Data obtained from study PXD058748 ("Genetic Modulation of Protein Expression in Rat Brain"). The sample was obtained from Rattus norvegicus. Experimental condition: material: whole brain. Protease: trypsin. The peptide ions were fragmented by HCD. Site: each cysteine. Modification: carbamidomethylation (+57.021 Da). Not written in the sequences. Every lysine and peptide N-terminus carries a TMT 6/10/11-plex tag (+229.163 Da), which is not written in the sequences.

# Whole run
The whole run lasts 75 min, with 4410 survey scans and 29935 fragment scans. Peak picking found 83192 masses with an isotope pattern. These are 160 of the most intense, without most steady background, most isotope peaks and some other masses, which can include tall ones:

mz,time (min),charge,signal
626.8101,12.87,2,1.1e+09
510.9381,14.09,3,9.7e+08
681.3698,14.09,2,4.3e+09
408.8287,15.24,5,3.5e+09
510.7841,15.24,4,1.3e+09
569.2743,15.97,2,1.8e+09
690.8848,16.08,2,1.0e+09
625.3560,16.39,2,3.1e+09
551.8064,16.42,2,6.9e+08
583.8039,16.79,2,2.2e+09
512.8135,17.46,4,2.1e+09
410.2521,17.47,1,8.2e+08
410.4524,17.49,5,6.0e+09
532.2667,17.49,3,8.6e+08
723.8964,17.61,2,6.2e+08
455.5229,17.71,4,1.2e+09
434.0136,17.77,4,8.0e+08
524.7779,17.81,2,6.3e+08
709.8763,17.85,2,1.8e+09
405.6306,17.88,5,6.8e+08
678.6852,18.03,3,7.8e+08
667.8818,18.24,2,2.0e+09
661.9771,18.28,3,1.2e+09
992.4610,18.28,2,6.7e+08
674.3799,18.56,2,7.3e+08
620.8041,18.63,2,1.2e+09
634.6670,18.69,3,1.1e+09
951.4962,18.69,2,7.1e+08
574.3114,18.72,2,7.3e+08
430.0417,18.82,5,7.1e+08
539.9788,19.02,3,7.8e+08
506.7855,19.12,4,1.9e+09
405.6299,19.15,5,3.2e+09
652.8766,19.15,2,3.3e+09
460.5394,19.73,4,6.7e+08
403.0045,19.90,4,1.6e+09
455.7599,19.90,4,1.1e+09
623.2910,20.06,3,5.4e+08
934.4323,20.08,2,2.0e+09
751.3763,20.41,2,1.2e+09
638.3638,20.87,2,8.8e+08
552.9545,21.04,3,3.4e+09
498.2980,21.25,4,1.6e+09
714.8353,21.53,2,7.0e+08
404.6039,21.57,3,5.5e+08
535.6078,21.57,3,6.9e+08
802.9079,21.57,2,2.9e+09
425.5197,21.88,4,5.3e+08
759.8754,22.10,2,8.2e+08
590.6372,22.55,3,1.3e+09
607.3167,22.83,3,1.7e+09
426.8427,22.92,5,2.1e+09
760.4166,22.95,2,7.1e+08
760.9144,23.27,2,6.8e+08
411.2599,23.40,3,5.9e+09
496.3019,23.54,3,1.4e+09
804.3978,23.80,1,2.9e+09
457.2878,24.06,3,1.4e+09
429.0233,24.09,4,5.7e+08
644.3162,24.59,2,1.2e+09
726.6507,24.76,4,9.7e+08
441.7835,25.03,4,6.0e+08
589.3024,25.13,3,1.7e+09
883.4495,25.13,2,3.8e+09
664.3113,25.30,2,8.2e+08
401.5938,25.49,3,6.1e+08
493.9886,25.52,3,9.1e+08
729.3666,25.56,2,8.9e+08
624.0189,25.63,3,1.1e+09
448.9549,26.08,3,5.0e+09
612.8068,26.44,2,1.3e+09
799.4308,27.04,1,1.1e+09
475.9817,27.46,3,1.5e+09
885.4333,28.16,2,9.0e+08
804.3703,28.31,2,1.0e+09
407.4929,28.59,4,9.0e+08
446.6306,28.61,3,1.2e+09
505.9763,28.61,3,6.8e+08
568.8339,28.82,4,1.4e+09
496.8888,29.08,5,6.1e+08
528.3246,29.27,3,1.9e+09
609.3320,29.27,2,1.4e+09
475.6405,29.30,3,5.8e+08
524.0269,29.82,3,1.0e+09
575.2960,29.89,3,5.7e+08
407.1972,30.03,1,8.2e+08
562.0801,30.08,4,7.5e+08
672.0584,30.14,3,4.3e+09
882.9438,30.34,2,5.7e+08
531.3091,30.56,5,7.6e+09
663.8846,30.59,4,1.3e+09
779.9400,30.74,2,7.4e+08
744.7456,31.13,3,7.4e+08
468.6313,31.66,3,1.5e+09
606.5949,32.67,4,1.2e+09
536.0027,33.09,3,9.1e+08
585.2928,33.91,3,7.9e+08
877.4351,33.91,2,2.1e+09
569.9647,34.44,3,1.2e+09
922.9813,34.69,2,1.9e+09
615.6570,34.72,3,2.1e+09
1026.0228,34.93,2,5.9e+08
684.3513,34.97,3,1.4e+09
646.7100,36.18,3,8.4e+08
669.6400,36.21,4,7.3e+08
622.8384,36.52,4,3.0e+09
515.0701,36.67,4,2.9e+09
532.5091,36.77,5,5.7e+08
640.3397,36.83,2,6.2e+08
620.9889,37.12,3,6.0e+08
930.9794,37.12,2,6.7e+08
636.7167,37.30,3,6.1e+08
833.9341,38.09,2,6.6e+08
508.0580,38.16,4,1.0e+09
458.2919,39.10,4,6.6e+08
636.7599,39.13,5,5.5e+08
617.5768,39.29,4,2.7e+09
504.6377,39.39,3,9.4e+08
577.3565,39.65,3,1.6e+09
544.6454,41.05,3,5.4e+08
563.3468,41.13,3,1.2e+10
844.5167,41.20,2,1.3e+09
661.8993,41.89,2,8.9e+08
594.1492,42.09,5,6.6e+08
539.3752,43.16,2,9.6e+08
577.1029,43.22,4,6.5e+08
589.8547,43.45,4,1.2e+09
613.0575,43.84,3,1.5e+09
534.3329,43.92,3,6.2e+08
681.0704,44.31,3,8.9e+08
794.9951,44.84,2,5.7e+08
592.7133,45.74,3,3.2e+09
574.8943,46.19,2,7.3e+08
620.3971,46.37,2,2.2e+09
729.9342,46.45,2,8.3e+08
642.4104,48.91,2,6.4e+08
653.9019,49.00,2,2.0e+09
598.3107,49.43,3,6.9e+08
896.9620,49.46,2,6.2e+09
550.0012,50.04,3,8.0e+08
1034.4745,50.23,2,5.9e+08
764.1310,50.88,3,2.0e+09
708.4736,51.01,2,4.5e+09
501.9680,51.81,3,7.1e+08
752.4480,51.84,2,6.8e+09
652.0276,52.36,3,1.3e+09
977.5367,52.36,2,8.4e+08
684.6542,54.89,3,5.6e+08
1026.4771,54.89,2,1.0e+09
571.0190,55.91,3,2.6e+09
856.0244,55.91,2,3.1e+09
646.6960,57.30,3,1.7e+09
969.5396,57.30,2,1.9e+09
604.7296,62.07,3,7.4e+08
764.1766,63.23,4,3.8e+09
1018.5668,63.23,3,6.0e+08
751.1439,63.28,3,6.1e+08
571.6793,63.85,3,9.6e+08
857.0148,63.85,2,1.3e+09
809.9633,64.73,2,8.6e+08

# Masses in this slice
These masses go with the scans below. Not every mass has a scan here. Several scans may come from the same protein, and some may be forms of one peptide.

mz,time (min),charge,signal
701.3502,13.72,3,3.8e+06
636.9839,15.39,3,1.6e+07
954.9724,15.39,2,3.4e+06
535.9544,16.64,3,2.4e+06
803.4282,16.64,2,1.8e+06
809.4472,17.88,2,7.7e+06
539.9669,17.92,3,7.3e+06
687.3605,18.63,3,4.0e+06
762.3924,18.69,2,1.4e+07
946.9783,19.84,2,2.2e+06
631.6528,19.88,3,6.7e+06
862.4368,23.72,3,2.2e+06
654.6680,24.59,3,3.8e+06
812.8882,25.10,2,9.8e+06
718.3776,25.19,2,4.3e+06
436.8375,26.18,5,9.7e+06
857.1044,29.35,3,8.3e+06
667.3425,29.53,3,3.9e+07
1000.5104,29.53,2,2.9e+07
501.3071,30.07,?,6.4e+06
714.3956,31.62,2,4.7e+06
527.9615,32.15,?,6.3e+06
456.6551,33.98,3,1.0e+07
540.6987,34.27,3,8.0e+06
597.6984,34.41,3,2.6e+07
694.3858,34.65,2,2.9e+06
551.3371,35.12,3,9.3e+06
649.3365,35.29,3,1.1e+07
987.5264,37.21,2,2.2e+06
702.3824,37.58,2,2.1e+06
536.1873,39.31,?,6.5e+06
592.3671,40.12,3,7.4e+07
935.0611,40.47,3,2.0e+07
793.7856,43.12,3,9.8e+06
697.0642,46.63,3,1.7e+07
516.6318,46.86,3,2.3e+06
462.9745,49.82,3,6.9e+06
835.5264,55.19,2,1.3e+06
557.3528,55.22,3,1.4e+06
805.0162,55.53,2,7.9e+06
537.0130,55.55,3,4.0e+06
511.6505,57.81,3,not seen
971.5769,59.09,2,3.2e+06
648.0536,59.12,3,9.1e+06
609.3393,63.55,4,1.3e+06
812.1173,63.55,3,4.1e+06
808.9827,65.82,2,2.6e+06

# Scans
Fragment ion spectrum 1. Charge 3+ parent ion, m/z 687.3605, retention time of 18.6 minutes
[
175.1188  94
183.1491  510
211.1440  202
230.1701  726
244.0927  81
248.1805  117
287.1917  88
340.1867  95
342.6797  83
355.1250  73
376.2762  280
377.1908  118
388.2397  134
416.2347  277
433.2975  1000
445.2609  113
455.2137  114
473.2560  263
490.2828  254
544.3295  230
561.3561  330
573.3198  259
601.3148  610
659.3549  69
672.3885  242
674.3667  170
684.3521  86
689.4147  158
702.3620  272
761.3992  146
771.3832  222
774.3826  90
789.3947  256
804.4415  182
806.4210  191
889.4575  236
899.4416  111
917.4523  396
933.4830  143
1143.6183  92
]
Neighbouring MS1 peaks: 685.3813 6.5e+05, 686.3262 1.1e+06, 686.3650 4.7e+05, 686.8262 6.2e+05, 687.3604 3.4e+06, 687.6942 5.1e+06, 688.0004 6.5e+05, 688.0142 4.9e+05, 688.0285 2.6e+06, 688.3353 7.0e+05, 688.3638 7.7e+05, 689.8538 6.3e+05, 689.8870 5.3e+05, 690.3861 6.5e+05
Proposed peptide: GEGQTSQPLEDQQGK
Confidence: confident, 99%
Fragment matches:
183.1491: internal PL-CO
211.1440: internal PL
230.1701: tag ion
244.0927: internal DQ
287.1917: b1
340.1867: internal PLE
376.2762: y1
388.2397: a2
416.2347: b2
433.2975: y2
445.2609: a3
455.2137: internal PLED
473.2560: b3
544.3295: y3-NH3
561.3561: y3
573.3198: a4
601.3148: b4
672.3885: y4-NH3
674.3667: a5
684.3521: b5-H2O
689.4147: y4
702.3620: b5
761.3992: a6
771.3832: b6-H2O
789.3947: b6
804.4415: y5
889.4575: a7
899.4416: b7-H2O
917.4523: b7
933.4830: y6
1143.6183: y8

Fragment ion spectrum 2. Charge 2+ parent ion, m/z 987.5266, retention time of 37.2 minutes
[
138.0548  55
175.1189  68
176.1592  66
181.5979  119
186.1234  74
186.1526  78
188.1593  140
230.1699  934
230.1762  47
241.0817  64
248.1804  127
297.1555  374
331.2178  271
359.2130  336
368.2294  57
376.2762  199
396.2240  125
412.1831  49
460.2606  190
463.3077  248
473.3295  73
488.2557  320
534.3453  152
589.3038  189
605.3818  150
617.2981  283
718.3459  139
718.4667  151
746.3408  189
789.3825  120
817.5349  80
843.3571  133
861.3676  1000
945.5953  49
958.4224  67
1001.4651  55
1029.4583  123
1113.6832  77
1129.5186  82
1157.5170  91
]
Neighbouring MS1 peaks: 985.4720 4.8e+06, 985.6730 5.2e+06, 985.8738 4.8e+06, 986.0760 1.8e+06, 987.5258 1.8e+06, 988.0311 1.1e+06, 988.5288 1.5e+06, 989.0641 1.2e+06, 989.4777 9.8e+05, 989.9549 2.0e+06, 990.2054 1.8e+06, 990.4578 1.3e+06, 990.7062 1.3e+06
Proposed peptide: EEEEDPAQVLAASK
Confidence: confident, 99%
Fragment matches:
230.1699: tag ion
297.1555: internal PAQ
331.2178: a1
359.2130: b1
376.2762: y1
396.2240: internal PAQV
412.1831: internal DPAQ
460.2606: a2
463.3077: y2
488.2557: b2
534.3453: y3
589.3038: a3
605.3818: y4
617.2981: b3
718.3459: a4
718.4667: y5
746.3408: b4
817.5349: y6
843.3571: b5-H2O
861.3676: b5
945.5953: y7
958.4224: b6
1001.4651: a7
1029.4583: b7
1113.6832: y9
1129.5186: a8
1157.5170: b8

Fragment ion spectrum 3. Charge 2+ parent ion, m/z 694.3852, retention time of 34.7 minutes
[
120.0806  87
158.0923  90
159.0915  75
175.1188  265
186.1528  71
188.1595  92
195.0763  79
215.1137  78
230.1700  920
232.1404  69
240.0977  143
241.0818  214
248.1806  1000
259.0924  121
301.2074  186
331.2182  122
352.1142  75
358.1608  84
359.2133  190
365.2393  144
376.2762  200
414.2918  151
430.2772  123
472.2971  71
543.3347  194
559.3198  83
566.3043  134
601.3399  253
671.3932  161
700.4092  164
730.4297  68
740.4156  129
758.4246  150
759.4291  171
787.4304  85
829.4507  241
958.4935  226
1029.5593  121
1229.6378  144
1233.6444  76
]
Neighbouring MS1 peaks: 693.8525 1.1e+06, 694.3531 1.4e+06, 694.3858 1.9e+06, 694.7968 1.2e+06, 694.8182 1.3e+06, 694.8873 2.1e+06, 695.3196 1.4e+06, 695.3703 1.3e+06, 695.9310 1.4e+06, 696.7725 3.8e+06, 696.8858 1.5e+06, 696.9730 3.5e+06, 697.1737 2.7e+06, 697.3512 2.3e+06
Proposed peptide: EIEVEEVVGR
Confidence: confident, 99%
Fragment matches:
158.0923: y1-NH3
175.1188: y1
215.1137: y2-NH3
230.1700: tag ion
232.1404: y2
331.2182: a1
358.1608: internal EVE
359.2133: b1
430.2772: y4
472.2971: b2
559.3198: y5
601.3399: b3
700.4092: b4
787.4304: y7
829.4507: b5
958.4935: b6
1029.5593: y9

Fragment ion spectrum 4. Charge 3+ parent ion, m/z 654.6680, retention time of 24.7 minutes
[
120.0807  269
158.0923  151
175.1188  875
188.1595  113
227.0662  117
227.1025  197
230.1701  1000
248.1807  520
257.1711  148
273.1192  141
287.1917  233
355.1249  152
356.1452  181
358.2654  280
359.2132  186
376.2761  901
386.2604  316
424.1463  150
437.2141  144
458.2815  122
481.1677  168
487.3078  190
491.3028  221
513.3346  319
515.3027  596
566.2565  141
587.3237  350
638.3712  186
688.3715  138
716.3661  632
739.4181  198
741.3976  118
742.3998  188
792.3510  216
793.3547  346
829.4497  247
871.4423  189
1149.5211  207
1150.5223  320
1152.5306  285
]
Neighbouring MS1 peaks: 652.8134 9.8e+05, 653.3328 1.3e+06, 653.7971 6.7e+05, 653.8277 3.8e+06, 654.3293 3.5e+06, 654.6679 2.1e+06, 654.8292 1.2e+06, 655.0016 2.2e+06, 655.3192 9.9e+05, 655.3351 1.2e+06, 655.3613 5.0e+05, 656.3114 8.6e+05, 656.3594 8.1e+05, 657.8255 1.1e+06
Proposed peptide: EVEELM(ox)EDTQHK
Confidence: confident, 99%
Fragment matches:
230.1701: tag ion
257.1711: y2++
358.2654: y1-H2O
359.2132: b1
376.2761: y1
458.2815: b2
513.3346: y2
587.3237: b3
688.3715: a4
716.3661: b4
829.4497: b5
Probably co-isolated: GVEPEEFDR, charge 2, m/z 653.83; its peaks: y1 175.1188, b2 386.2604, y3 437.2141, b3 515.3027, y4 566.2565, b5 741.3976, y6 792.3510

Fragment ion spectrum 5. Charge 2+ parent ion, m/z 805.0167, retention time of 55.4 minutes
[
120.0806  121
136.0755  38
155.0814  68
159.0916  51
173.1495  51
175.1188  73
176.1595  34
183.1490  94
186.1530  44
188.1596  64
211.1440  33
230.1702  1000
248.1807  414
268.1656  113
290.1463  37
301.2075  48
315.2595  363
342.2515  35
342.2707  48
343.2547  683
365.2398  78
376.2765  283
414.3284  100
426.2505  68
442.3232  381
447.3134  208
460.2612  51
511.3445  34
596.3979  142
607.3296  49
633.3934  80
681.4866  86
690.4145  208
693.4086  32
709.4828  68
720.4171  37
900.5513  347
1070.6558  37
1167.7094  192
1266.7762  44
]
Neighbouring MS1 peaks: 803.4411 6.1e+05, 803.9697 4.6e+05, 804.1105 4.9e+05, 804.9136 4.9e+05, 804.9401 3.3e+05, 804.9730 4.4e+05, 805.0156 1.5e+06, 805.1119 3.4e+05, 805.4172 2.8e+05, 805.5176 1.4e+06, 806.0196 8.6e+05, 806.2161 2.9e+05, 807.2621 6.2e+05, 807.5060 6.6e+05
Proposed peptide: IVPGLPLGWAK
Confidence: confident, 99%
Fragment matches:
155.0814: internal PG
159.0916: imm. W
183.1490: internal LP-CO
211.1440: internal LP
230.1702: tag ion
268.1656: internal PGL
315.2595: a1
343.2547: b1
376.2765: y1
414.3284: a2
442.3232: b2
447.3134: y2
596.3979: b4
633.3934: y3
681.4866: a5
690.4145: y4
709.4828: b5
900.5513: y6
1070.6558: y8
1167.7094: y9
1266.7762: y10

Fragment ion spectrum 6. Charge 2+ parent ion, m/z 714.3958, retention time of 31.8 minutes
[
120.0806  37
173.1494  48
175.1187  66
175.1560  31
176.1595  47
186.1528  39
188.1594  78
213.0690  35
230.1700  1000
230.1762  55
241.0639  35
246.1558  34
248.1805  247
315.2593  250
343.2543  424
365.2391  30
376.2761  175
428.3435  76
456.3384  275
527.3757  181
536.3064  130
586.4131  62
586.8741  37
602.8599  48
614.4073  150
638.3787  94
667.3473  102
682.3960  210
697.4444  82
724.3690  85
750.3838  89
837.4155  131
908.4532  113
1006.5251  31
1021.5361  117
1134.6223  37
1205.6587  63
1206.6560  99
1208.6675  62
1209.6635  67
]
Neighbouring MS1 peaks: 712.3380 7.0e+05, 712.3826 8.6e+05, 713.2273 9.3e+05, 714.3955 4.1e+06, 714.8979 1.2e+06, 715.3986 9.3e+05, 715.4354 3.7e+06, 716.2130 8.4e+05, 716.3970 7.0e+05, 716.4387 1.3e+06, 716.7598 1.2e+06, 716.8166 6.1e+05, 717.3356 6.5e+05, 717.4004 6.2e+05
Proposed peptide: LLASM(ox)MCK
Confidence: confident, 98%
Fragment matches:
230.1700: tag ion
315.2593: a1
343.2543: b1
376.2761: y1
428.3435: a2
456.3384: b2
527.3757: b3
536.3064: y2
586.4131: a4
614.4073: b4
667.3473: y3
682.3960: prec-CH4SO++
697.4444: b5-CH4SO
750.3838: y4-CH4SO
837.4155: y5-CH4SO
908.4532: y6-CH4SO
1021.5361: y7-CH4SO

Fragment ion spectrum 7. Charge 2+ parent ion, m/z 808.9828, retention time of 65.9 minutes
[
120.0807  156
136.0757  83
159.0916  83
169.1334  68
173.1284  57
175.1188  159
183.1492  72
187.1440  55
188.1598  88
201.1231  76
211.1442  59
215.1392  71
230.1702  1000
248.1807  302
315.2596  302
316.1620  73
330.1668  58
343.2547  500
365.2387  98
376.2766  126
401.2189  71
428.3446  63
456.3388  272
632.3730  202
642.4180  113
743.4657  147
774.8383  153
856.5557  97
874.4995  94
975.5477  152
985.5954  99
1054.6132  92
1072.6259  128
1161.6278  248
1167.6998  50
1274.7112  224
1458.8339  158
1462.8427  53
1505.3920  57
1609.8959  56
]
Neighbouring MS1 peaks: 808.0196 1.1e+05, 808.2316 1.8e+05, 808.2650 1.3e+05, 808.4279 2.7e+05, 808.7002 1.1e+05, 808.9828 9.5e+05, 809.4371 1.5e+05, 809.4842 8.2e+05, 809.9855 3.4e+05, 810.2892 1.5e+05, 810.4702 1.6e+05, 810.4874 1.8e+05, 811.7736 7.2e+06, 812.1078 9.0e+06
Proposed peptide: LLWTLESLVTGR
Confidence: confident, 99%
Fragment matches:
159.0916: imm. W
173.1284: internal SL-CO
175.1188: y1
187.1440: internal TL-CO
201.1231: internal SL
215.1392: internal TL
230.1702: tag ion
315.2596: a1
316.1620: y3-NH3
330.1668: internal LES
343.2547: b1
401.2189: internal LWT
428.3446: a2
456.3388: b2
632.3730: y6
642.4180: b3
743.4657: b4
856.5557: b5
874.4995: y8
975.5477: y9
985.5954: b6
1054.6132: b7-H2O
1072.6259: b7
1161.6278: y10
1167.6998: b8-H2O
1274.7112: y11

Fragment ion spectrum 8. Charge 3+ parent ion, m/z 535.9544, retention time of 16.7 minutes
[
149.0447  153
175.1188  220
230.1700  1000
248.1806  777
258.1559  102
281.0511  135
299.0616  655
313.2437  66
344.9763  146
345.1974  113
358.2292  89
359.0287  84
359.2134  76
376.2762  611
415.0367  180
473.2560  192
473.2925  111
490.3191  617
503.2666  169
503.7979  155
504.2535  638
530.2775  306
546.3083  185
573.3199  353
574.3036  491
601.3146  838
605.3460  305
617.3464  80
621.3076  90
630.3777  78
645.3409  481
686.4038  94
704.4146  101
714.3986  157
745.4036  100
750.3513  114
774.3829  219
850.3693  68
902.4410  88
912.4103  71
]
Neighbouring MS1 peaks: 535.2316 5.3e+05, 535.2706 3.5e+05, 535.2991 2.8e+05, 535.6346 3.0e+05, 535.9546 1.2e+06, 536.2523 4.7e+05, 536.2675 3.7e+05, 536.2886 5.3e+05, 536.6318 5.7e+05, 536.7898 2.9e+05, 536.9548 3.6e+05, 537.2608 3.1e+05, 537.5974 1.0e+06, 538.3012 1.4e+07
Proposed peptide: ESGAAEQVDNK
Confidence: confident, 99%
Fragment matches:
230.1700: tag ion
359.2134: b1
376.2762: y1
473.2925: y2-NH3
490.3191: y2
503.2666: b3
530.2775: prec-NH3+++
546.3083: a4
574.3036: b4
605.3460: y3
617.3464: a5
645.3409: b5
686.4038: y4-H2O
704.4146: y4
774.3829: b6
902.4410: b7

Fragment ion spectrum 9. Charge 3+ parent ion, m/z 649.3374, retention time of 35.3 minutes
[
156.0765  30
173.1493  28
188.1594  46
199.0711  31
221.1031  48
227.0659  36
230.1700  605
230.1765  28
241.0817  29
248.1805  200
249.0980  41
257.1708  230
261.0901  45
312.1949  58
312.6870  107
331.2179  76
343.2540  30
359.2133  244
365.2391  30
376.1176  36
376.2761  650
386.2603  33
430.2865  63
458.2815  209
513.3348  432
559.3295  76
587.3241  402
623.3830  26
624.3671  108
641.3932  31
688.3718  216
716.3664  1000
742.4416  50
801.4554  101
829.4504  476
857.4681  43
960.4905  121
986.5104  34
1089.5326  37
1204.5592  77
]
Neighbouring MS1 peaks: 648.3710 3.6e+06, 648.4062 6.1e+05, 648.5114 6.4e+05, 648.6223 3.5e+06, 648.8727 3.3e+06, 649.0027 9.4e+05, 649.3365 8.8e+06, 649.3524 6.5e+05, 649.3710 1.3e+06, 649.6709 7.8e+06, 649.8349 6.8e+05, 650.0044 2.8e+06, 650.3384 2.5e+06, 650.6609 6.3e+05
Against scan 4, this peptide measures about 15.99 Da lighter. Shared peaks include scan 4's b1, b2, b3, b4, b5, y1, y2 and y2++.
Proposed peptide: EVEELMEDTQHK
Confidence: confident, 99%
Fragment matches:
230.1700: tag ion
257.1708: y2++
261.0901: internal ME
312.6870: y3-NH3++
331.2179: a1
359.2133: b1
376.1176: internal MED
376.2761: y1
430.2865: a2
458.2815: b2
513.3348: y2
559.3295: a3
587.3241: b3
623.3830: y3-H2O
624.3671: y3-NH3
641.3932: y3
688.3718: a4
716.3664: b4
742.4416: y4
801.4554: a5
829.4504: b5
857.4681: y5
960.4905: b6
986.5104: y6
1089.5326: b7
1204.5592: b8

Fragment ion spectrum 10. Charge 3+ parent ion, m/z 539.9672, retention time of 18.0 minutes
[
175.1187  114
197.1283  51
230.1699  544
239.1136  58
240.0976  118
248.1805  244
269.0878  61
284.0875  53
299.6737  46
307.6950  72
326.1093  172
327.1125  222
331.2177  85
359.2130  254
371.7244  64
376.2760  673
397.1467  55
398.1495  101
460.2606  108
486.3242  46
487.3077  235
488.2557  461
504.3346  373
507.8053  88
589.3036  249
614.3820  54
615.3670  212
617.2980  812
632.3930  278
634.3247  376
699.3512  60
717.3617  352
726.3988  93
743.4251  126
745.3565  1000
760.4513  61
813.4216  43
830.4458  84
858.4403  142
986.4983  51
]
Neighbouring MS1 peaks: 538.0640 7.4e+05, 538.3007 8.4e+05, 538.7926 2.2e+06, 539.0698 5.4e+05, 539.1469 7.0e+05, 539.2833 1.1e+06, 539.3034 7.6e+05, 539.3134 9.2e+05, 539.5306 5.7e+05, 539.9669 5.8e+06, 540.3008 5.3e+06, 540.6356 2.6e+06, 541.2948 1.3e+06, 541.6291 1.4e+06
Proposed peptide: EEEQLQQQK
Confidence: confident, 99%
Fragment matches:
230.1699: tag ion
331.2177: a1
359.2130: b1
376.2760: y1
460.2606: a2
486.3242: y2-H2O
487.3077: y2-NH3
488.2557: b2
504.3346: y2
589.3036: a3
614.3820: y3-H2O
615.3670: y3-NH3
617.2980: b3
632.3930: y3
717.3617: a4
743.4251: y4-NH3
745.3565: b4
760.4513: y4
830.4458: a5
858.4403: b5
986.4983: b6

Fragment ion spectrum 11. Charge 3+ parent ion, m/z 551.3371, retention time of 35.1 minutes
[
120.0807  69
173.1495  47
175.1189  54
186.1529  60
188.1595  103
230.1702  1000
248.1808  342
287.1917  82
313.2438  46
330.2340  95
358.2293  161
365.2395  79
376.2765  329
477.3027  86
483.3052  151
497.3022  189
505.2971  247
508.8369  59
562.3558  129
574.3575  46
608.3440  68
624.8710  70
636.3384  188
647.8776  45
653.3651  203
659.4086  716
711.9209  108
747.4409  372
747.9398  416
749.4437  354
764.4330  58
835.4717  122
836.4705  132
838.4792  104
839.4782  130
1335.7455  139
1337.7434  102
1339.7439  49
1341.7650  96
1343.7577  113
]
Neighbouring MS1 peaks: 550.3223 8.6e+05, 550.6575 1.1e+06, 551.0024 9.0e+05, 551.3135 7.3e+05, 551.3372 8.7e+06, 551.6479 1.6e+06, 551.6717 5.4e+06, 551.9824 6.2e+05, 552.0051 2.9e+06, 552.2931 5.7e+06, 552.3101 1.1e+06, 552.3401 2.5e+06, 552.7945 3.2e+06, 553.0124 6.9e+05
Proposed peptide: GAFMKPWK
Confidence: confident, 99%
Fragment matches:
120.0807: imm. F
230.1702: tag ion
287.1917: b1
330.2340: a2
358.2293: b2
376.2765: y1
477.3027: a3
497.3022: b5++
505.2971: b3
508.8369: y4++
562.3558: y2
574.3575: y5++
608.3440: a4
636.3384: b4
659.4086: y3

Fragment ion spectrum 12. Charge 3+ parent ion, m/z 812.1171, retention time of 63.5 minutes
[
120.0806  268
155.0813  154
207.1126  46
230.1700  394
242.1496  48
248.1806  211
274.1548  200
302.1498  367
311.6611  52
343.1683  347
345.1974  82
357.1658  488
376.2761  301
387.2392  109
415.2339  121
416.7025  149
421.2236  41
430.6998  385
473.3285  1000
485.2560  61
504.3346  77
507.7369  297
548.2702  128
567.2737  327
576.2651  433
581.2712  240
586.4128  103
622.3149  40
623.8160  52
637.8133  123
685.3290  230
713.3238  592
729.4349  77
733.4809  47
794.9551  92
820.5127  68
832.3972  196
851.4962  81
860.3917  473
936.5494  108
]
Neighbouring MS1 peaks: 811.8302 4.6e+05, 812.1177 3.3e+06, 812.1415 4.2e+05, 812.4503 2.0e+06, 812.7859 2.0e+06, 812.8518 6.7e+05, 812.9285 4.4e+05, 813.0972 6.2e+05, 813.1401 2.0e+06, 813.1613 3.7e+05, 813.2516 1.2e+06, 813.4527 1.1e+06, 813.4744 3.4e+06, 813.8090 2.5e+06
Proposed peptide: DACHFPGFLVLQSFLPK
Confidence: confident, 99%
Fragment matches:
120.0806: imm. F
155.0813: internal PG
230.1700: tag ion
242.1496: internal LQ
302.1498: internal FPG
345.1974: b1
357.1658: b4++
376.2761: y1
415.2339: internal PGFL
430.6998: b5++
473.3285: y2
507.7369: b7++
548.2702: a3
576.2651: b3
581.2712: b8++
586.4128: y3
637.8133: b9++
685.3290: a4
713.3238: b4
733.4809: y4
820.5127: y5
832.3972: a5
860.3917: b5

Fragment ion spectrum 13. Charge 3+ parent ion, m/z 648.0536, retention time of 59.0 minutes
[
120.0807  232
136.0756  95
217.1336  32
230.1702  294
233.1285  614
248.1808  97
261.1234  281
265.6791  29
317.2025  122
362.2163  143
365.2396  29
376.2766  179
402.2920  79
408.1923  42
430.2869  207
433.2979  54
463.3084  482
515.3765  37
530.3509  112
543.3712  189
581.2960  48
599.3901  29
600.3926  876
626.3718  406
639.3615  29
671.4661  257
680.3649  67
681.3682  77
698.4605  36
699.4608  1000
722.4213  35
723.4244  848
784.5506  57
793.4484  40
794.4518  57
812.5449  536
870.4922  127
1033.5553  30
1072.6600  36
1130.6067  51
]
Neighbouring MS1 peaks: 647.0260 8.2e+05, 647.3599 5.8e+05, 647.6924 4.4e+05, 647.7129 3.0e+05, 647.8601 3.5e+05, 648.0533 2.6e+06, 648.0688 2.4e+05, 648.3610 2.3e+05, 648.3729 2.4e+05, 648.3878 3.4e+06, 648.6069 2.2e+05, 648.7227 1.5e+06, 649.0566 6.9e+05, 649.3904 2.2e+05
Proposed peptide: SIIGVIPYFPYSK
Confidence: confident, 99%
Fragment matches:
120.0807: imm. F
136.0756: imm. Y
230.1702: tag ion
233.1285: internal PY-CO
261.1234: internal PY
317.2025: b1
362.2163: y4++
376.2766: y1
402.2920: a2
408.1923: internal PYF
430.2869: b2
463.3084: y2
515.3765: a3
543.3712: b3
600.3926: b4
626.3718: y3
671.4661: a5
699.4608: b5
723.4244: y4
784.5506: a6
812.5449: b6
870.4922: y5
1033.5553: y6
1072.6600: b8
1130.6067: y7

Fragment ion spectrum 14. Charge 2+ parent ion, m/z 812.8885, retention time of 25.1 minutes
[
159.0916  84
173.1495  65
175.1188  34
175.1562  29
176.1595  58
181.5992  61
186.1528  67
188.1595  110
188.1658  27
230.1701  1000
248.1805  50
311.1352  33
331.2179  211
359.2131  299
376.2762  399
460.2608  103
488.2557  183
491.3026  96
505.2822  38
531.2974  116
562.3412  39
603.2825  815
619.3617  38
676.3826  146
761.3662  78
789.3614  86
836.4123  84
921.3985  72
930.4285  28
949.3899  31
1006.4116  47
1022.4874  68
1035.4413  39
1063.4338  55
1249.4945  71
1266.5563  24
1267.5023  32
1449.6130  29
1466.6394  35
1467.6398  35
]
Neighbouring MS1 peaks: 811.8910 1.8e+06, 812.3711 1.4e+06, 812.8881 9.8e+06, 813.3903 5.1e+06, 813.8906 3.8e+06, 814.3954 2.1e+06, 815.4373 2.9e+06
Proposed peptide: EEDWCGGADK
Confidence: confident, 99%
Fragment matches:
159.0916: imm. W
230.1701: tag ion
331.2179: a1
359.2131: b1
376.2762: y1
460.2608: a2
488.2557: b2
491.3026: y2
562.3412: y3
603.2825: b3
619.3617: y4
676.3826: y5
761.3662: a4
789.3614: b4
836.4123: y6
921.3985: a5
949.3899: b5
1006.4116: b6
1022.4874: y7
1035.4413: a7
1063.4338: b7
1249.4945: b9
1266.5563: y9

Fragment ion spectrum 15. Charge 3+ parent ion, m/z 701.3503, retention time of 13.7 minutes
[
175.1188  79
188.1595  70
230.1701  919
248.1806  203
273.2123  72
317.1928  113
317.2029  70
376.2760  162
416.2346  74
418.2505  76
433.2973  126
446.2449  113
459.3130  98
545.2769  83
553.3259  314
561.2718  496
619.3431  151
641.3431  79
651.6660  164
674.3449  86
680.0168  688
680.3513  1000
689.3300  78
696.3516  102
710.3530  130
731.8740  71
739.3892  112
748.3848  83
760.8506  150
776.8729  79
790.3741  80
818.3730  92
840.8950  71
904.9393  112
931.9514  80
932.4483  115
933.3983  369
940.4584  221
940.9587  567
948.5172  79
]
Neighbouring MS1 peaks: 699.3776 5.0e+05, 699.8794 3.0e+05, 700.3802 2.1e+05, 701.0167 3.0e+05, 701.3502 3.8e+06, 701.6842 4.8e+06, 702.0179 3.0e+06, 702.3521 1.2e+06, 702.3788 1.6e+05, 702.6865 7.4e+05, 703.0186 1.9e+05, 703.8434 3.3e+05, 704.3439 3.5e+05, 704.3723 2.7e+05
Proposed peptide: SEDQEDKECM(ox)K
Confidence: confident, 99%
Fragment matches:
230.1701: tag ion
317.2029: b1
376.2760: y1
418.2505: a2
446.2449: b2
459.3130: y2-CH4SO
561.2718: b3
619.3431: y3-CH4SO
680.0168: prec-CH4SO+++
680.3513: prec-CH4SO+++ isotope
689.3300: b4
710.3530: b8++
748.3848: y4-CH4SO
790.3741: b9++
818.3730: b5
933.3983: b6

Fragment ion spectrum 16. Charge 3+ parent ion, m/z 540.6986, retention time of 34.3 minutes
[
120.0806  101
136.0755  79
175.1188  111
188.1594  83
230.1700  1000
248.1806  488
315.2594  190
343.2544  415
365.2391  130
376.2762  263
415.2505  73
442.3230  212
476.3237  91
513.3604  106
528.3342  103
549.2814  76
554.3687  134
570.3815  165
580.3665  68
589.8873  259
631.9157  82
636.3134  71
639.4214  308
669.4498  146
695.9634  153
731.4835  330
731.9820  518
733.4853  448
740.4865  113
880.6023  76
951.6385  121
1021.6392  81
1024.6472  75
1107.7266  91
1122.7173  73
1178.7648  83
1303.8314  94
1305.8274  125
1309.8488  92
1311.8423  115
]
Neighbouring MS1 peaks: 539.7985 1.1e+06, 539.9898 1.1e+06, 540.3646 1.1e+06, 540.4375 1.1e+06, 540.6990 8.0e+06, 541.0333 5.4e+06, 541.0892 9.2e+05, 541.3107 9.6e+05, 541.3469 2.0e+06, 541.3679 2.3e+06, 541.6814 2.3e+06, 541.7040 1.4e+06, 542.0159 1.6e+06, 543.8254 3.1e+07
Proposed peptide: LVAGVAFKK
Confidence: confident, 99%
Fragment matches:
120.0806: imm. F
230.1700: tag ion
315.2594: a1
343.2544: b1
376.2762: y1
442.3230: b2
476.3237: y4++
513.3604: b3
554.3687: y6++
570.3815: b4
589.8873: y7++
639.4214: y8++
669.4498: b5
740.4865: b6
880.6023: y3
951.6385: y4
1107.7266: y6
1178.7648: y7

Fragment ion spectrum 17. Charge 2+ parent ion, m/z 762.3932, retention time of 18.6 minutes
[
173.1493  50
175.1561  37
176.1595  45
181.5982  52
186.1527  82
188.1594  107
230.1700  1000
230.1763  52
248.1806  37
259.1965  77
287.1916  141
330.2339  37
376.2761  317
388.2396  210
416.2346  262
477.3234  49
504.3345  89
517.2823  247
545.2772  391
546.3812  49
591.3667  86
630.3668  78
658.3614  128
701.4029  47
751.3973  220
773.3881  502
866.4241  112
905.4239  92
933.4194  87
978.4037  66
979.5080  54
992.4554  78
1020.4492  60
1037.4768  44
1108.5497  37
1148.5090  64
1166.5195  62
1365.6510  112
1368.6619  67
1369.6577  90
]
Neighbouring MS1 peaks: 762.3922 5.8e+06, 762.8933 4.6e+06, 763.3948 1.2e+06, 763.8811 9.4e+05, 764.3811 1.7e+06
Proposed peptide: GEELDCSQK
Confidence: confident, 99%
Fragment matches:
230.1700: tag ion
259.1965: a1
287.1916: b1
376.2761: y1
388.2396: a2
416.2346: b2
504.3345: y2
517.2823: a3
545.2772: b3
591.3667: y3
630.3668: a4
658.3614: b4
751.3973: y4
773.3881: b5
866.4241: y5
905.4239: a6
933.4194: b6
979.5080: y6
992.4554: a7
1020.4492: b7
1108.5497: y7
1148.5090: b8

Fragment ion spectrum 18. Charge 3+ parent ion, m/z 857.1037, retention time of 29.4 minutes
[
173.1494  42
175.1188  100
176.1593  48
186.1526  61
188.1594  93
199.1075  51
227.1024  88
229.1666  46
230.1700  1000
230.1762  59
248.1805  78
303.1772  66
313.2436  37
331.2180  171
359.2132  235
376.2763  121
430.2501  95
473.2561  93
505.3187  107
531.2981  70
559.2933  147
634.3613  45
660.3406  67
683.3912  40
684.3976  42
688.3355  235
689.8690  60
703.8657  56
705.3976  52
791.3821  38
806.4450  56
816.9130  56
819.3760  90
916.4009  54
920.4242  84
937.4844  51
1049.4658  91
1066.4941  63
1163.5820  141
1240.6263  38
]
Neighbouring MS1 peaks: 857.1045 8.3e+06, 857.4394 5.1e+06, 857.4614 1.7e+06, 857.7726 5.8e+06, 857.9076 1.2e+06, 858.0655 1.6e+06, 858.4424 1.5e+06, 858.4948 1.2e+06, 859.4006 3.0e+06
Proposed peptide: EAEEMTEKPEMTAEEK
Confidence: confident, 99%
Fragment matches:
199.1075: internal PE-CO
227.1024: internal PE
230.1700: tag ion
331.2180: a1
359.2132: b1
376.2763: y1
430.2501: b2
505.3187: y2
531.2981: a3
559.2933: b3
634.3613: y3
660.3406: a4
688.3355: b4
703.8657: b8++
705.3976: y4
791.3821: a5
806.4450: y5
816.9130: b10++
819.3760: b5
920.4242: b6
937.4844: y6
1049.4658: b7
1163.5820: y8

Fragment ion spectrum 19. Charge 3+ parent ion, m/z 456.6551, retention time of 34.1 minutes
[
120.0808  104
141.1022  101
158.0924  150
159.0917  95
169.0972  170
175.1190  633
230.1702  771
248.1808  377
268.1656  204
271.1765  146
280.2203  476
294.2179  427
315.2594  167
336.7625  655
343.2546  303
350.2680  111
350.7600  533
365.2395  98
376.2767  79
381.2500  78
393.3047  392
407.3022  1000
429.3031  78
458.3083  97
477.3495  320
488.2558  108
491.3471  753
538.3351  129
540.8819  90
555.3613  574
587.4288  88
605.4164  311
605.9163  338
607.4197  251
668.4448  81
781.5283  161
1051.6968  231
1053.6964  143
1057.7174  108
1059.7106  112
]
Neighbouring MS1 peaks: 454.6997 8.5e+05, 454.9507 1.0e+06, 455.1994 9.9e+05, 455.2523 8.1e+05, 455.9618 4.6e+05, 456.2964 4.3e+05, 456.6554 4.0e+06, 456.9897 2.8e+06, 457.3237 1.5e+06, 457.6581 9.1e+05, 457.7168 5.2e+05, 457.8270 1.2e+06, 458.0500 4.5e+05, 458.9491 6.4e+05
Proposed peptide: KLLPAVLR
Confidence: confident, 99%
Fragment matches:
141.1022: internal PA-CO
158.0924: y1-NH3
169.0972: internal PA
175.1190: y1
230.1702: tag ion
268.1656: internal PAV
271.1765: y2-NH3
294.2179: b1++
350.7600: b2++
381.2500: internal LPAV
407.3022: b3++
458.3083: y4
491.3471: b5++
538.3351: y5-NH3
540.8819: b6++
555.3613: y5
587.4288: b1
668.4448: y6
781.5283: y7

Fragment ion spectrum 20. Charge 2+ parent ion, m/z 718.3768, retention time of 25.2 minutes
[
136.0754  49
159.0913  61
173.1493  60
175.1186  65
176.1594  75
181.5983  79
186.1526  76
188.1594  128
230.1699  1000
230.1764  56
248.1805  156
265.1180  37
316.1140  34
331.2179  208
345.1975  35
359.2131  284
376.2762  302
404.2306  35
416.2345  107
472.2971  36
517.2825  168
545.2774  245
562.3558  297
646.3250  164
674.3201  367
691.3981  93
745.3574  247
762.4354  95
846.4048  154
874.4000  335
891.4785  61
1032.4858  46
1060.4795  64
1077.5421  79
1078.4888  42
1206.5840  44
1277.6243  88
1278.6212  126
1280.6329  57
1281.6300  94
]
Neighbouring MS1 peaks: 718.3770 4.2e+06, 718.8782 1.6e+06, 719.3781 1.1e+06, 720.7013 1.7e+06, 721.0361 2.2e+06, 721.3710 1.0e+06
Proposed peptide: EGEEAEWK
Confidence: confident, 99%
Fragment matches:
159.0913: imm. W
230.1699: tag ion
316.1140: internal GEE
331.2179: a1
359.2131: b1
376.2762: y1
416.2345: b2
517.2825: a3
545.2774: b3
562.3558: y2
646.3250: a4
674.3201: b4
691.3981: y3
745.3574: b5
762.4354: y4
846.4048: a6
874.4000: b6
891.4785: y5
1032.4858: a7
1060.4795: b7
1077.5421: y7

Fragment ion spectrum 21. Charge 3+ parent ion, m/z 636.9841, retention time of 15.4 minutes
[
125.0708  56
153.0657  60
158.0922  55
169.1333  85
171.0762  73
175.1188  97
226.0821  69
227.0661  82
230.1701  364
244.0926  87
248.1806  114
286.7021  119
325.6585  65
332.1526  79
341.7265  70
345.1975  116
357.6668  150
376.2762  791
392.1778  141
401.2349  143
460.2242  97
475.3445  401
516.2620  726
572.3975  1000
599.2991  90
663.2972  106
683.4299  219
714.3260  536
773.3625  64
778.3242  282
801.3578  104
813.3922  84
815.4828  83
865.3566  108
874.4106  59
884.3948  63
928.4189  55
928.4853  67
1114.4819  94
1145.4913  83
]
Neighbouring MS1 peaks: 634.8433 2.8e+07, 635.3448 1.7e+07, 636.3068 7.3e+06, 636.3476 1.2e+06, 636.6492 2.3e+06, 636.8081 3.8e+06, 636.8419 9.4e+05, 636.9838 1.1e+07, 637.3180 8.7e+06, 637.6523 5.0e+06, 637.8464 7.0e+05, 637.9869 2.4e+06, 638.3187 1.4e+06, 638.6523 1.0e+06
Proposed peptide: GNDM(ox)DSTQDQPVK
Confidence: confident, 99%
Fragment matches:
230.1701: tag ion
244.0926: internal QD
286.7021: y3++
376.2762: y1
401.2349: b2
475.3445: y2
516.2620: b3
572.3975: y3
599.2991: b4-CH4SO
663.2972: b4
683.4299: y4-NH3
714.3260: b5-CH4SO
778.3242: b5
801.3578: b6-CH4SO
815.4828: y5
865.3566: b6
1145.4913: b9-CH4SO

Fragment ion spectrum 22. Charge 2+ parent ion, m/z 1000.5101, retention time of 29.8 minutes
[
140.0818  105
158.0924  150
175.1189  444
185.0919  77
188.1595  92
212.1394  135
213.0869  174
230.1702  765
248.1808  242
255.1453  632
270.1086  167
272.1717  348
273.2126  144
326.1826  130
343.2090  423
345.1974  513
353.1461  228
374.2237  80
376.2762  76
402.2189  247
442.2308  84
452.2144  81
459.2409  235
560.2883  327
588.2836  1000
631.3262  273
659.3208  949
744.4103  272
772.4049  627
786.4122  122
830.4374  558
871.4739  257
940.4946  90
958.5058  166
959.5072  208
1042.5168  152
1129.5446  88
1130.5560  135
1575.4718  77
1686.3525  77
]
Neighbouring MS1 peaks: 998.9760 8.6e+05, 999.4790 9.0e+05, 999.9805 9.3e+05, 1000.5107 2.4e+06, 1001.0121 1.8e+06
Proposed peptide: DGGEALVSPDGTVTEAPR
Confidence: confident, 99%
Fragment matches:
158.0924: y1-NH3
175.1189: y1
185.0919: internal SP
213.0869: internal PD
230.1702: tag ion
255.1453: y2-NH3
270.1086: internal PDG
272.1717: y2
326.1826: y3-NH3
343.2090: y3
345.1974: b1
374.2237: a2
402.2189: b2
459.2409: b3
560.2883: a4
588.2836: b4
631.3262: a5
659.3208: b5
744.4103: a6
772.4049: b6
830.4374: y8
871.4739: b7
940.4946: b8-H2O
958.5058: b8
1042.5168: y10
1129.5446: y11

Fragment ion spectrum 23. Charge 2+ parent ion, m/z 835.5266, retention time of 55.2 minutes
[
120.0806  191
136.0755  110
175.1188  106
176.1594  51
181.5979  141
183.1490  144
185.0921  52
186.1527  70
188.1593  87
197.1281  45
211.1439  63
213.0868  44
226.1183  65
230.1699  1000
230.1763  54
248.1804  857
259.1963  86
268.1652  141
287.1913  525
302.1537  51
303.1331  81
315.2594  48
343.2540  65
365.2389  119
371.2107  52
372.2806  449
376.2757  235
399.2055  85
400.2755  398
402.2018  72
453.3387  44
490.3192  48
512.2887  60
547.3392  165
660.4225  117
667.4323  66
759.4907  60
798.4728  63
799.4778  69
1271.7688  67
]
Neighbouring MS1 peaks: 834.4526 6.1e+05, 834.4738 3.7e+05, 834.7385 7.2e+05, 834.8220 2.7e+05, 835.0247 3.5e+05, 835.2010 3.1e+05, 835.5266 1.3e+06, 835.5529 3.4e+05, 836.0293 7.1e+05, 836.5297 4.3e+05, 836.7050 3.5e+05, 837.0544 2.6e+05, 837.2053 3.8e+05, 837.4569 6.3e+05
Proposed peptide: GIPIGMLVLGNK
Confidence: confident, 99%
Fragment matches:
230.1699: tag ion
259.1963: a1
268.1652: internal PIG
287.1913: b1
302.1537: internal IGM
372.2806: a2
376.2757: y1
399.2055: internal PIGM
400.2755: b2
490.3192: y2
512.2887: internal PIGML
547.3392: y3
660.4225: y4
667.4323: b5
759.4907: y5
798.4728: b6

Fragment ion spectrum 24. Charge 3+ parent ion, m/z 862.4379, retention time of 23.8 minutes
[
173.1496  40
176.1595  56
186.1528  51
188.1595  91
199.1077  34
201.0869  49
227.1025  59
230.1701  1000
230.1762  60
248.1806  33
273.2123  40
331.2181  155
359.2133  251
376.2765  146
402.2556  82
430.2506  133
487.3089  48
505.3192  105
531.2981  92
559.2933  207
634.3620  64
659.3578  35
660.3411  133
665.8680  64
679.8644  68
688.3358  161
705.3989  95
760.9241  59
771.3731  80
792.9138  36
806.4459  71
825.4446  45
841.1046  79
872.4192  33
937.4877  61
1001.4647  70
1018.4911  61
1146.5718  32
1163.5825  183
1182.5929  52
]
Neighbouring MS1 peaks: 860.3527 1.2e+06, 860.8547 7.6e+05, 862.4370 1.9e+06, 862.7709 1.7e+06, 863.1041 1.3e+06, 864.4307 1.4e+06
Relative to scan 18, the neutral mass is about 16.00 Da heavier. Shared peaks include that scan's b4, y1, y2, y3, y4, y5, y6 and y8.
Proposed peptide: EAEEM(ox)TEKPEMTAEEK
Confidence: confident, 99%
Fragment matches:
199.1077: internal PE-CO
201.0869: internal AE
227.1025: internal PE
230.1701: tag ion
331.2181: a1
359.2133: b1
376.2765: y1
402.2556: a2
430.2506: b2
487.3089: y2-H2O
505.3192: y2
531.2981: a3
559.2933: b3
634.3620: y3
660.3411: a4
688.3358: b4
705.3989: y4
760.9241: y9++
771.3731: b5-CH4SO
806.4459: y5
825.4446: y10++
841.1046: prec-CH4SO+++
872.4192: b6-CH4SO
937.4877: y6
1001.4647: b7-CH4SO
1163.5825: y8

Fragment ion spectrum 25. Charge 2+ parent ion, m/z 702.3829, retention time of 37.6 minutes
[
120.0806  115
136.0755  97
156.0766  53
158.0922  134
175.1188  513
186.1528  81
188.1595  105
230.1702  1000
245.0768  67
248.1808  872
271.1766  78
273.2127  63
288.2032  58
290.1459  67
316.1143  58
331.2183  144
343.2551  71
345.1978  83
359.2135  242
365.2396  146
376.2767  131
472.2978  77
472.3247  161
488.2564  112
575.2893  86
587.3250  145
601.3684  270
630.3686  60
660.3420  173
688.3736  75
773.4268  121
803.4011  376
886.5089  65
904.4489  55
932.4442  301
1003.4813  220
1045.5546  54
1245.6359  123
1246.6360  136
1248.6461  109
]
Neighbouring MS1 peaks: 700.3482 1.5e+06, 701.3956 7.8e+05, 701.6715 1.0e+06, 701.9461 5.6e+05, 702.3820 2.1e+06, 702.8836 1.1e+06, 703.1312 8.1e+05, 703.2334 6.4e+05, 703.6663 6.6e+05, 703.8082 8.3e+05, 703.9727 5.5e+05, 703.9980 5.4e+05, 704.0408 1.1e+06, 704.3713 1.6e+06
Proposed peptide: EESLDEALLR
Confidence: confident, 99%
Fragment matches:
158.0922: y1-NH3
175.1188: y1
230.1702: tag ion
245.0768: internal DE
271.1766: y2-NH3
288.2032: y2
316.1143: internal DEA
331.2183: a1
359.2135: b1
472.3247: y4
488.2564: b2
575.2893: b3
601.3684: y5
688.3736: b4
803.4011: b5
904.4489: a6
932.4442: b6
1003.4813: b7
1045.5546: y9

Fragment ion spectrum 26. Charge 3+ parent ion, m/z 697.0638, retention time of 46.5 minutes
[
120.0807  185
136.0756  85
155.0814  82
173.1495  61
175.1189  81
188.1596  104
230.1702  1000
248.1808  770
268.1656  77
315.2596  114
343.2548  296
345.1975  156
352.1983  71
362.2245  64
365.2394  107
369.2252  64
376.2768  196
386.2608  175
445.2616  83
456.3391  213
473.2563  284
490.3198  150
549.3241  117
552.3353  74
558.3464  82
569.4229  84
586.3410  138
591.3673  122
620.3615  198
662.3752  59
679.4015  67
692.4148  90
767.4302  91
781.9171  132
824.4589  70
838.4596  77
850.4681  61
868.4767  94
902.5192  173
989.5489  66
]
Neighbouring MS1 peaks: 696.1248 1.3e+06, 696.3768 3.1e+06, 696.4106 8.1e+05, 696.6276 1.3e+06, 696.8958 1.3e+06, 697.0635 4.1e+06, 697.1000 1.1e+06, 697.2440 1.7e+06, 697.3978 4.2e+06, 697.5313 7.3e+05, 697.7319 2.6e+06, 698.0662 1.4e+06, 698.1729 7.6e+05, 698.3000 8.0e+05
Proposed peptide: ATFAFTLGSALTPGRPPR
Confidence: probable, 90%
Fragment matches:
120.0807: imm. F
175.1189: y1
230.1702: tag ion
352.1983: y3-NH3
369.2252: y3
549.3241: b3
620.3615: b4
662.3752: y6-NH3
679.4015: y6
767.4302: b5
850.4681: b6-H2O
868.4767: b6

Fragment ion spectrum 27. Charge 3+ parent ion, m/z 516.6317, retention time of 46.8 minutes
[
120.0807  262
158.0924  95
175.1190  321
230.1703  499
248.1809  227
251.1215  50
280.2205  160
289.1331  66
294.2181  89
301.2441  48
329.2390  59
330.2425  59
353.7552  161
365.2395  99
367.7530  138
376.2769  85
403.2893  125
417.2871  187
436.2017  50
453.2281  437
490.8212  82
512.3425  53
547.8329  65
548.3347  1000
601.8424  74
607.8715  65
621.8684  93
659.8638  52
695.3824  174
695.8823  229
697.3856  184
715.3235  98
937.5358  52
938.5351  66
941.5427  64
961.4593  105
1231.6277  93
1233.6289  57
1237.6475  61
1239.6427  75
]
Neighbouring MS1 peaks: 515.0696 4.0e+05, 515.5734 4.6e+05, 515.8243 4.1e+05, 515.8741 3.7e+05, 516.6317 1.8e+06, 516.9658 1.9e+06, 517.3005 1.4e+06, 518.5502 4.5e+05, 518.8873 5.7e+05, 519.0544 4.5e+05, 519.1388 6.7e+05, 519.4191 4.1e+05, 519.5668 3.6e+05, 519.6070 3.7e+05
Proposed peptide: KFVFDFMR
Confidence: confident, 99%
Fragment matches:
120.0807: imm. F
158.0924: y1-NH3
175.1190: y1
230.1703: tag ion
289.1331: y2-NH3
294.2181: b1++
367.7530: b2++
417.2871: b3++
436.2017: y3-NH3
453.2281: y3
490.8212: b4++
548.3347: b5++
621.8684: b6++
715.3235: y5
961.4593: y7

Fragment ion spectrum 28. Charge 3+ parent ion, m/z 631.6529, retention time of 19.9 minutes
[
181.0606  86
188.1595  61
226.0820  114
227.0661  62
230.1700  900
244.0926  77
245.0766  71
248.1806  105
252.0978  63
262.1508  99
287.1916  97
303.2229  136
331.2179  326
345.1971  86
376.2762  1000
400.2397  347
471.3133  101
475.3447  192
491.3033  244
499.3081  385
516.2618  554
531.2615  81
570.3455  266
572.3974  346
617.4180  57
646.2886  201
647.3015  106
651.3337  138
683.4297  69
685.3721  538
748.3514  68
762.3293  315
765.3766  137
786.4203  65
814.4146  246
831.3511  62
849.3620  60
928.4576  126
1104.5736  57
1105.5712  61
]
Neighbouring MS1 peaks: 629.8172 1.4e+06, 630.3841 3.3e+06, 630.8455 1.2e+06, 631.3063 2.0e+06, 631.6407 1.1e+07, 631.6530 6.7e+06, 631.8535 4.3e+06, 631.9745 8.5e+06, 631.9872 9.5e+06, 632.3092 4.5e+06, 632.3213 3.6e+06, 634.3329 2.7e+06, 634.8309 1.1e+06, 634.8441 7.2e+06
Against scan 21, the neutral mass is about 15.99 Da lighter. Recurring here: scan 21's b3, y1, y2 and y3. Moved by the same mass: scan 21's b4 to 647.3015, b5 to 762.3293, b6 to 849.3620.
Proposed peptide: GNDMDSTQDQPVK
Confidence: confident, 99%
Fragment matches:
230.1700: tag ion
287.1916: b1
376.2762: y1
475.3447: y2
516.2618: b3
572.3974: y3
647.3015: b4
683.4297: y4-NH3
762.3293: b5
831.3511: b6-H2O
849.3620: b6

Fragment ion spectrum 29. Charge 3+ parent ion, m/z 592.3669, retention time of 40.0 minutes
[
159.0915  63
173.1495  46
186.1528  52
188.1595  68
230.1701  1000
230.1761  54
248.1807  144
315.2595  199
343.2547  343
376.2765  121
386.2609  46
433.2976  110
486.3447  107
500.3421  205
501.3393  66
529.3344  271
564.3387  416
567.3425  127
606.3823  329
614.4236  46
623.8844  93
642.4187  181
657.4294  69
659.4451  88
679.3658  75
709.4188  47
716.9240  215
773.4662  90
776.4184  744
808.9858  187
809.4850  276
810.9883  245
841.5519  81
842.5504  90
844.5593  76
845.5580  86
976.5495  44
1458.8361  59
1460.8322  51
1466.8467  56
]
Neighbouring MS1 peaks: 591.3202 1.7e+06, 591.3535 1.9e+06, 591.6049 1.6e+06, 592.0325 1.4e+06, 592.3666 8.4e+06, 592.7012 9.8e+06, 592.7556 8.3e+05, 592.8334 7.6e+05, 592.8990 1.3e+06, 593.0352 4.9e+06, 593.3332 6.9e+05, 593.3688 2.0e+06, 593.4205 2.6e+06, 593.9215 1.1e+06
Proposed peptide: LWLKPDMGK
Confidence: confident, 99%
Fragment matches:
159.0915: imm. W
230.1701: tag ion
315.2595: a1
343.2547: b1
376.2765: y1
433.2976: y2
500.3421: b4++
501.3393: a2
529.3344: b2
564.3387: y3
567.3425: y6++
606.3823: b6++
614.4236: a3
623.8844: y7++
642.4187: b3
657.4294: internal WLK
679.3658: y4
716.9240: y8++
776.4184: y5

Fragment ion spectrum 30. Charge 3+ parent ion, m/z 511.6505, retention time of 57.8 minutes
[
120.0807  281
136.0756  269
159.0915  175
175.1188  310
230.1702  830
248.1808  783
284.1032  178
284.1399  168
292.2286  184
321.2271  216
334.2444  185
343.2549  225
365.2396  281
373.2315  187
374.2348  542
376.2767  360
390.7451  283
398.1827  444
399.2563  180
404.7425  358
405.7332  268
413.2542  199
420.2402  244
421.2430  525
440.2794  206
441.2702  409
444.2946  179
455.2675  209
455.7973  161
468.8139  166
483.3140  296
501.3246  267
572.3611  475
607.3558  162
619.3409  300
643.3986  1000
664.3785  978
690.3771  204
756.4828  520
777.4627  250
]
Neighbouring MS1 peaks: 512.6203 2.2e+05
Proposed peptide: TIGAALIGYLGVR
Confidence: probable, 95%
Fragment matches:
136.0756: imm. Y
175.1188: y1
230.1702: tag ion
483.3140: b3-H2O
501.3246: b3
572.3611: b4
607.3558: y5
643.3986: b5
664.3785: y6
756.4828: b6
777.4627: y7

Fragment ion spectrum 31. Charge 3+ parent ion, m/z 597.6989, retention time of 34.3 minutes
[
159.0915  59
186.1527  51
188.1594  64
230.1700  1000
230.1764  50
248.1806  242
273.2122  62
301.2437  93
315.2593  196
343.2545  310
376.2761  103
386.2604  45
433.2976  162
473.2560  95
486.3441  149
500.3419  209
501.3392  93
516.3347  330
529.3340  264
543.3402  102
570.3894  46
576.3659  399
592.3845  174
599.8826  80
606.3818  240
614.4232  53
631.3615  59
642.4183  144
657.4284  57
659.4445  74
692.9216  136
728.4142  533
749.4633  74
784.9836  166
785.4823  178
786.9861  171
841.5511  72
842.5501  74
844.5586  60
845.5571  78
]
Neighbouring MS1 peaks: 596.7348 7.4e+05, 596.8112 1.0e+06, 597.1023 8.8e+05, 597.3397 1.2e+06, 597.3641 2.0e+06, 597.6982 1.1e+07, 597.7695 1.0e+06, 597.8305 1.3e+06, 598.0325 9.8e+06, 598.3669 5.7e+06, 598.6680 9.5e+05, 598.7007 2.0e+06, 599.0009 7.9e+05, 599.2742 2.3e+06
Relative to scan 29, the neutral mass is about 16.00 Da heavier. Recurring here: that scan's b1, b2, b3, b4++, b6++, y1 and y2.
Proposed peptide: LWLKPDM(ox)GK
Confidence: confident, 99%
Fragment matches:
159.0915: imm. W
230.1700: tag ion
315.2593: a1
343.2545: b1
376.2761: y1
433.2976: y2
500.3419: b4++
501.3392: a2
516.3347: y3-CH4SO
529.3340: b2
576.3659: prec-CH4SO+++
606.3818: b6++
614.4232: a3
631.3615: y4-CH4SO
642.4183: b3
657.4284: internal WLK
728.4142: y5-CH4SO

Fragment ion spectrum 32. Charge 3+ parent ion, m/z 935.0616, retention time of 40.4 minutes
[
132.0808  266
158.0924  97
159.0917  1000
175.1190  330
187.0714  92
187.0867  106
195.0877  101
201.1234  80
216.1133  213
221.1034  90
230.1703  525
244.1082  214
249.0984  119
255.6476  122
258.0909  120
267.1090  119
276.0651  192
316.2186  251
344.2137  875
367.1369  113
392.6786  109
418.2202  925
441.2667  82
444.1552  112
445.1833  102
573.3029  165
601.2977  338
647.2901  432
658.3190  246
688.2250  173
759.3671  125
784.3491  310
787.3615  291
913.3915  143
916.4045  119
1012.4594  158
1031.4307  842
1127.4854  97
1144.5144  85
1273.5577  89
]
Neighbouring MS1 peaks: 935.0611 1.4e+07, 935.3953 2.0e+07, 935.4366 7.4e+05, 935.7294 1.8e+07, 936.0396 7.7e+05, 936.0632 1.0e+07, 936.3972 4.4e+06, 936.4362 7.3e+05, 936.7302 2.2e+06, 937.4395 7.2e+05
Proposed peptide: NPCGEEDLEGWCDVEHGGDGWR
Confidence: confident, 99%
Fragment matches:
158.0924: y1-NH3
159.0917: imm. W
175.1190: y1
187.0714: internal GE
195.0877: internal HG
216.1133: internal GW-CO
230.1703: tag ion
244.1082: internal GW
249.0984: internal EH-H2O
258.0909: internal PC
267.1090: internal EH
276.0651: internal CD
316.2186: a1
344.2137: b1
367.1369: internal HGGD
392.6786: y7++
418.2202: y3
441.2667: b2
444.1552: internal PCGE
573.3029: a3
601.2977: b3
647.2901: y6
658.3190: b4
688.2250: internal PCGEED
759.3671: a5
784.3491: y7
787.3615: b5
913.3915: y8
916.4045: b6
1012.4594: y9
1031.4307: b7
1127.4854: y10
1144.5144: b8
1273.5577: b9

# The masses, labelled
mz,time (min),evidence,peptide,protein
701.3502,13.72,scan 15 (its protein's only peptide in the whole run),SEDQEDKECM(ox)K,Sos1 (rests on one peptide)
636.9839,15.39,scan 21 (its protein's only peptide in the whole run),GNDM(ox)DSTQDQPVK,Nmt1 (rests on one peptide)
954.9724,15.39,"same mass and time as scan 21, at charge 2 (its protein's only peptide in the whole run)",GNDM(ox)DSTQDQPVK,Nmt1 (rests on one peptide)
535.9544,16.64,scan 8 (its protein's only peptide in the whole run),ESGAAEQVDNK,Ankfy1 (rests on one peptide)
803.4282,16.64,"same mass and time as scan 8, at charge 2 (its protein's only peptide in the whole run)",ESGAAEQVDNK,Ankfy1 (rests on one peptide)
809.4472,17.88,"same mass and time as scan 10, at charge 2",EEEQLQQQK,Usp8
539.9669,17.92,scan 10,EEEQLQQQK,Usp8
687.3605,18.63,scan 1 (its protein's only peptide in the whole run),GEGQTSQPLEDQQGK,Plekhm2 (rests on one peptide)
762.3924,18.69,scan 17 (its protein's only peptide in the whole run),GEELDCSQK,Mctp1 (rests on one peptide)
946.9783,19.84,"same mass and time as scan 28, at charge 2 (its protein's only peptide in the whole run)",GNDMDSTQDQPVK,Nmt1 (rests on one peptide)
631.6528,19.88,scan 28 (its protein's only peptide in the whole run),GNDMDSTQDQPVK,Nmt1 (rests on one peptide)
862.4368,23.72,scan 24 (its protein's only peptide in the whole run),EAEEM(ox)TEKPEMTAEEK,Cfap36 (rests on one peptide)
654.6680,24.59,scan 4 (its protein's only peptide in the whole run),EVEELM(ox)EDTQHK,Dkk3 (rests on one peptide)
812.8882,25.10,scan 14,EEDWCGGADK,Trio
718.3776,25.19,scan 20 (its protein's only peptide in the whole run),EGEEAEWK,Slc4a8 (rests on one peptide)
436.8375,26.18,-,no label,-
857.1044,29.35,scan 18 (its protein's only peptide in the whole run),EAEEMTEKPEMTAEEK,Cfap36 (rests on one peptide)
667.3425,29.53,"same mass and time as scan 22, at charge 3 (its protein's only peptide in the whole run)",DGGEALVSPDGTVTEAPR,Ahcyl2 (rests on one peptide)
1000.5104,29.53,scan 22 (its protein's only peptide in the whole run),DGGEALVSPDGTVTEAPR,Ahcyl2 (rests on one peptide)
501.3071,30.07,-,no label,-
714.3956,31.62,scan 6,LLASM(ox)MCK,Prpsap2
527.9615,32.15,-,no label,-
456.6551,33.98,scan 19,KLLPAVLR,Sbf1
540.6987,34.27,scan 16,LVAGVAFKK,Cct7
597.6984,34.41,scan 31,LWLKPDM(ox)GK,Rph3a
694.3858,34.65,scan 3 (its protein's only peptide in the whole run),EIEVEEVVGR,Map3k7 (rests on one peptide)
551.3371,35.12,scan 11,GAFMKPWK,Sbf1
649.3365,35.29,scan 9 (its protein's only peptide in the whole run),EVEELMEDTQHK,Dkk3 (rests on one peptide)
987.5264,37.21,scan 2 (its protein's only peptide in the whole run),EEEEDPAQVLAASK,Mindy2 (rests on one peptide)
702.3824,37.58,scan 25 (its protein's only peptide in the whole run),EESLDEALLR,Uba7 (rests on one peptide)
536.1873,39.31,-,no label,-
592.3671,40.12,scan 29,LWLKPDMGK,Rph3a
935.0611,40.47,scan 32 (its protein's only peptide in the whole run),NPCGEEDLEGWCDVEHGGDGWR,Fbxo2 (rests on one peptide)
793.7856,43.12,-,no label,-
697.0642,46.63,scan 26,ATFAFTLGSALTPGRPPR,Sbf1
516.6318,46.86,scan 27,KFVFDFMR,Wdfy3
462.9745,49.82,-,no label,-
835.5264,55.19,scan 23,GIPIGMLVLGNK,Mycbp2
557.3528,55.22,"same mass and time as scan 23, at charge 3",GIPIGMLVLGNK,Mycbp2
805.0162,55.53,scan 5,IVPGLPLGWAK,Usp8
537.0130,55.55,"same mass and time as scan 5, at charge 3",IVPGLPLGWAK,Usp8
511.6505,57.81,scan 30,TIGAALIGYLGVR,Wdfy3
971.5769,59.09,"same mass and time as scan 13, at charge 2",SIIGVIPYFPYSK,Prpsap2
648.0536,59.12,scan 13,SIIGVIPYFPYSK,Prpsap2
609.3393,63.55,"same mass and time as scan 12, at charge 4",DACHFPGFLVLQSFLPK,Wdfy3
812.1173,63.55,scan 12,DACHFPGFLVLQSFLPK,Wdfy3
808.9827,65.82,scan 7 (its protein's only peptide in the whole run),LLWTLESLVTGR,Aldh16a1 (rests on one peptide)

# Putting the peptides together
- Scans 5 and 10: 2 peptides of Ubiquitin carboxyl-terminal hydrolase 8 (Usp8, D3ZN39). These scans cover residues 129-137 and 610-620 of its 1081 residues.
- Scans 6 and 13: 2 peptides of Phosphoribosyl pyrophosphate synthase-associated protein 2 (Prpsap2, O08618). These scans cover residues 103-115 and 129-136 of its 369 residues.
- Scans 11, 19 and 26: 3 peptides of SET binding factor 1 (Sbf1, M0RAP5). These scans cover residues 583-590, 1022-1039 and 1798-1805 of its 1893 residues.
- Scans 12, 27 and 30: 3 peptides of WD repeat and FYVE domain-containing protein 3 (Wdfy3, A0A8I6A7K7). These scans cover residues 1382-1394, 1749-1765 and 1960-1967 of its 3525 residues.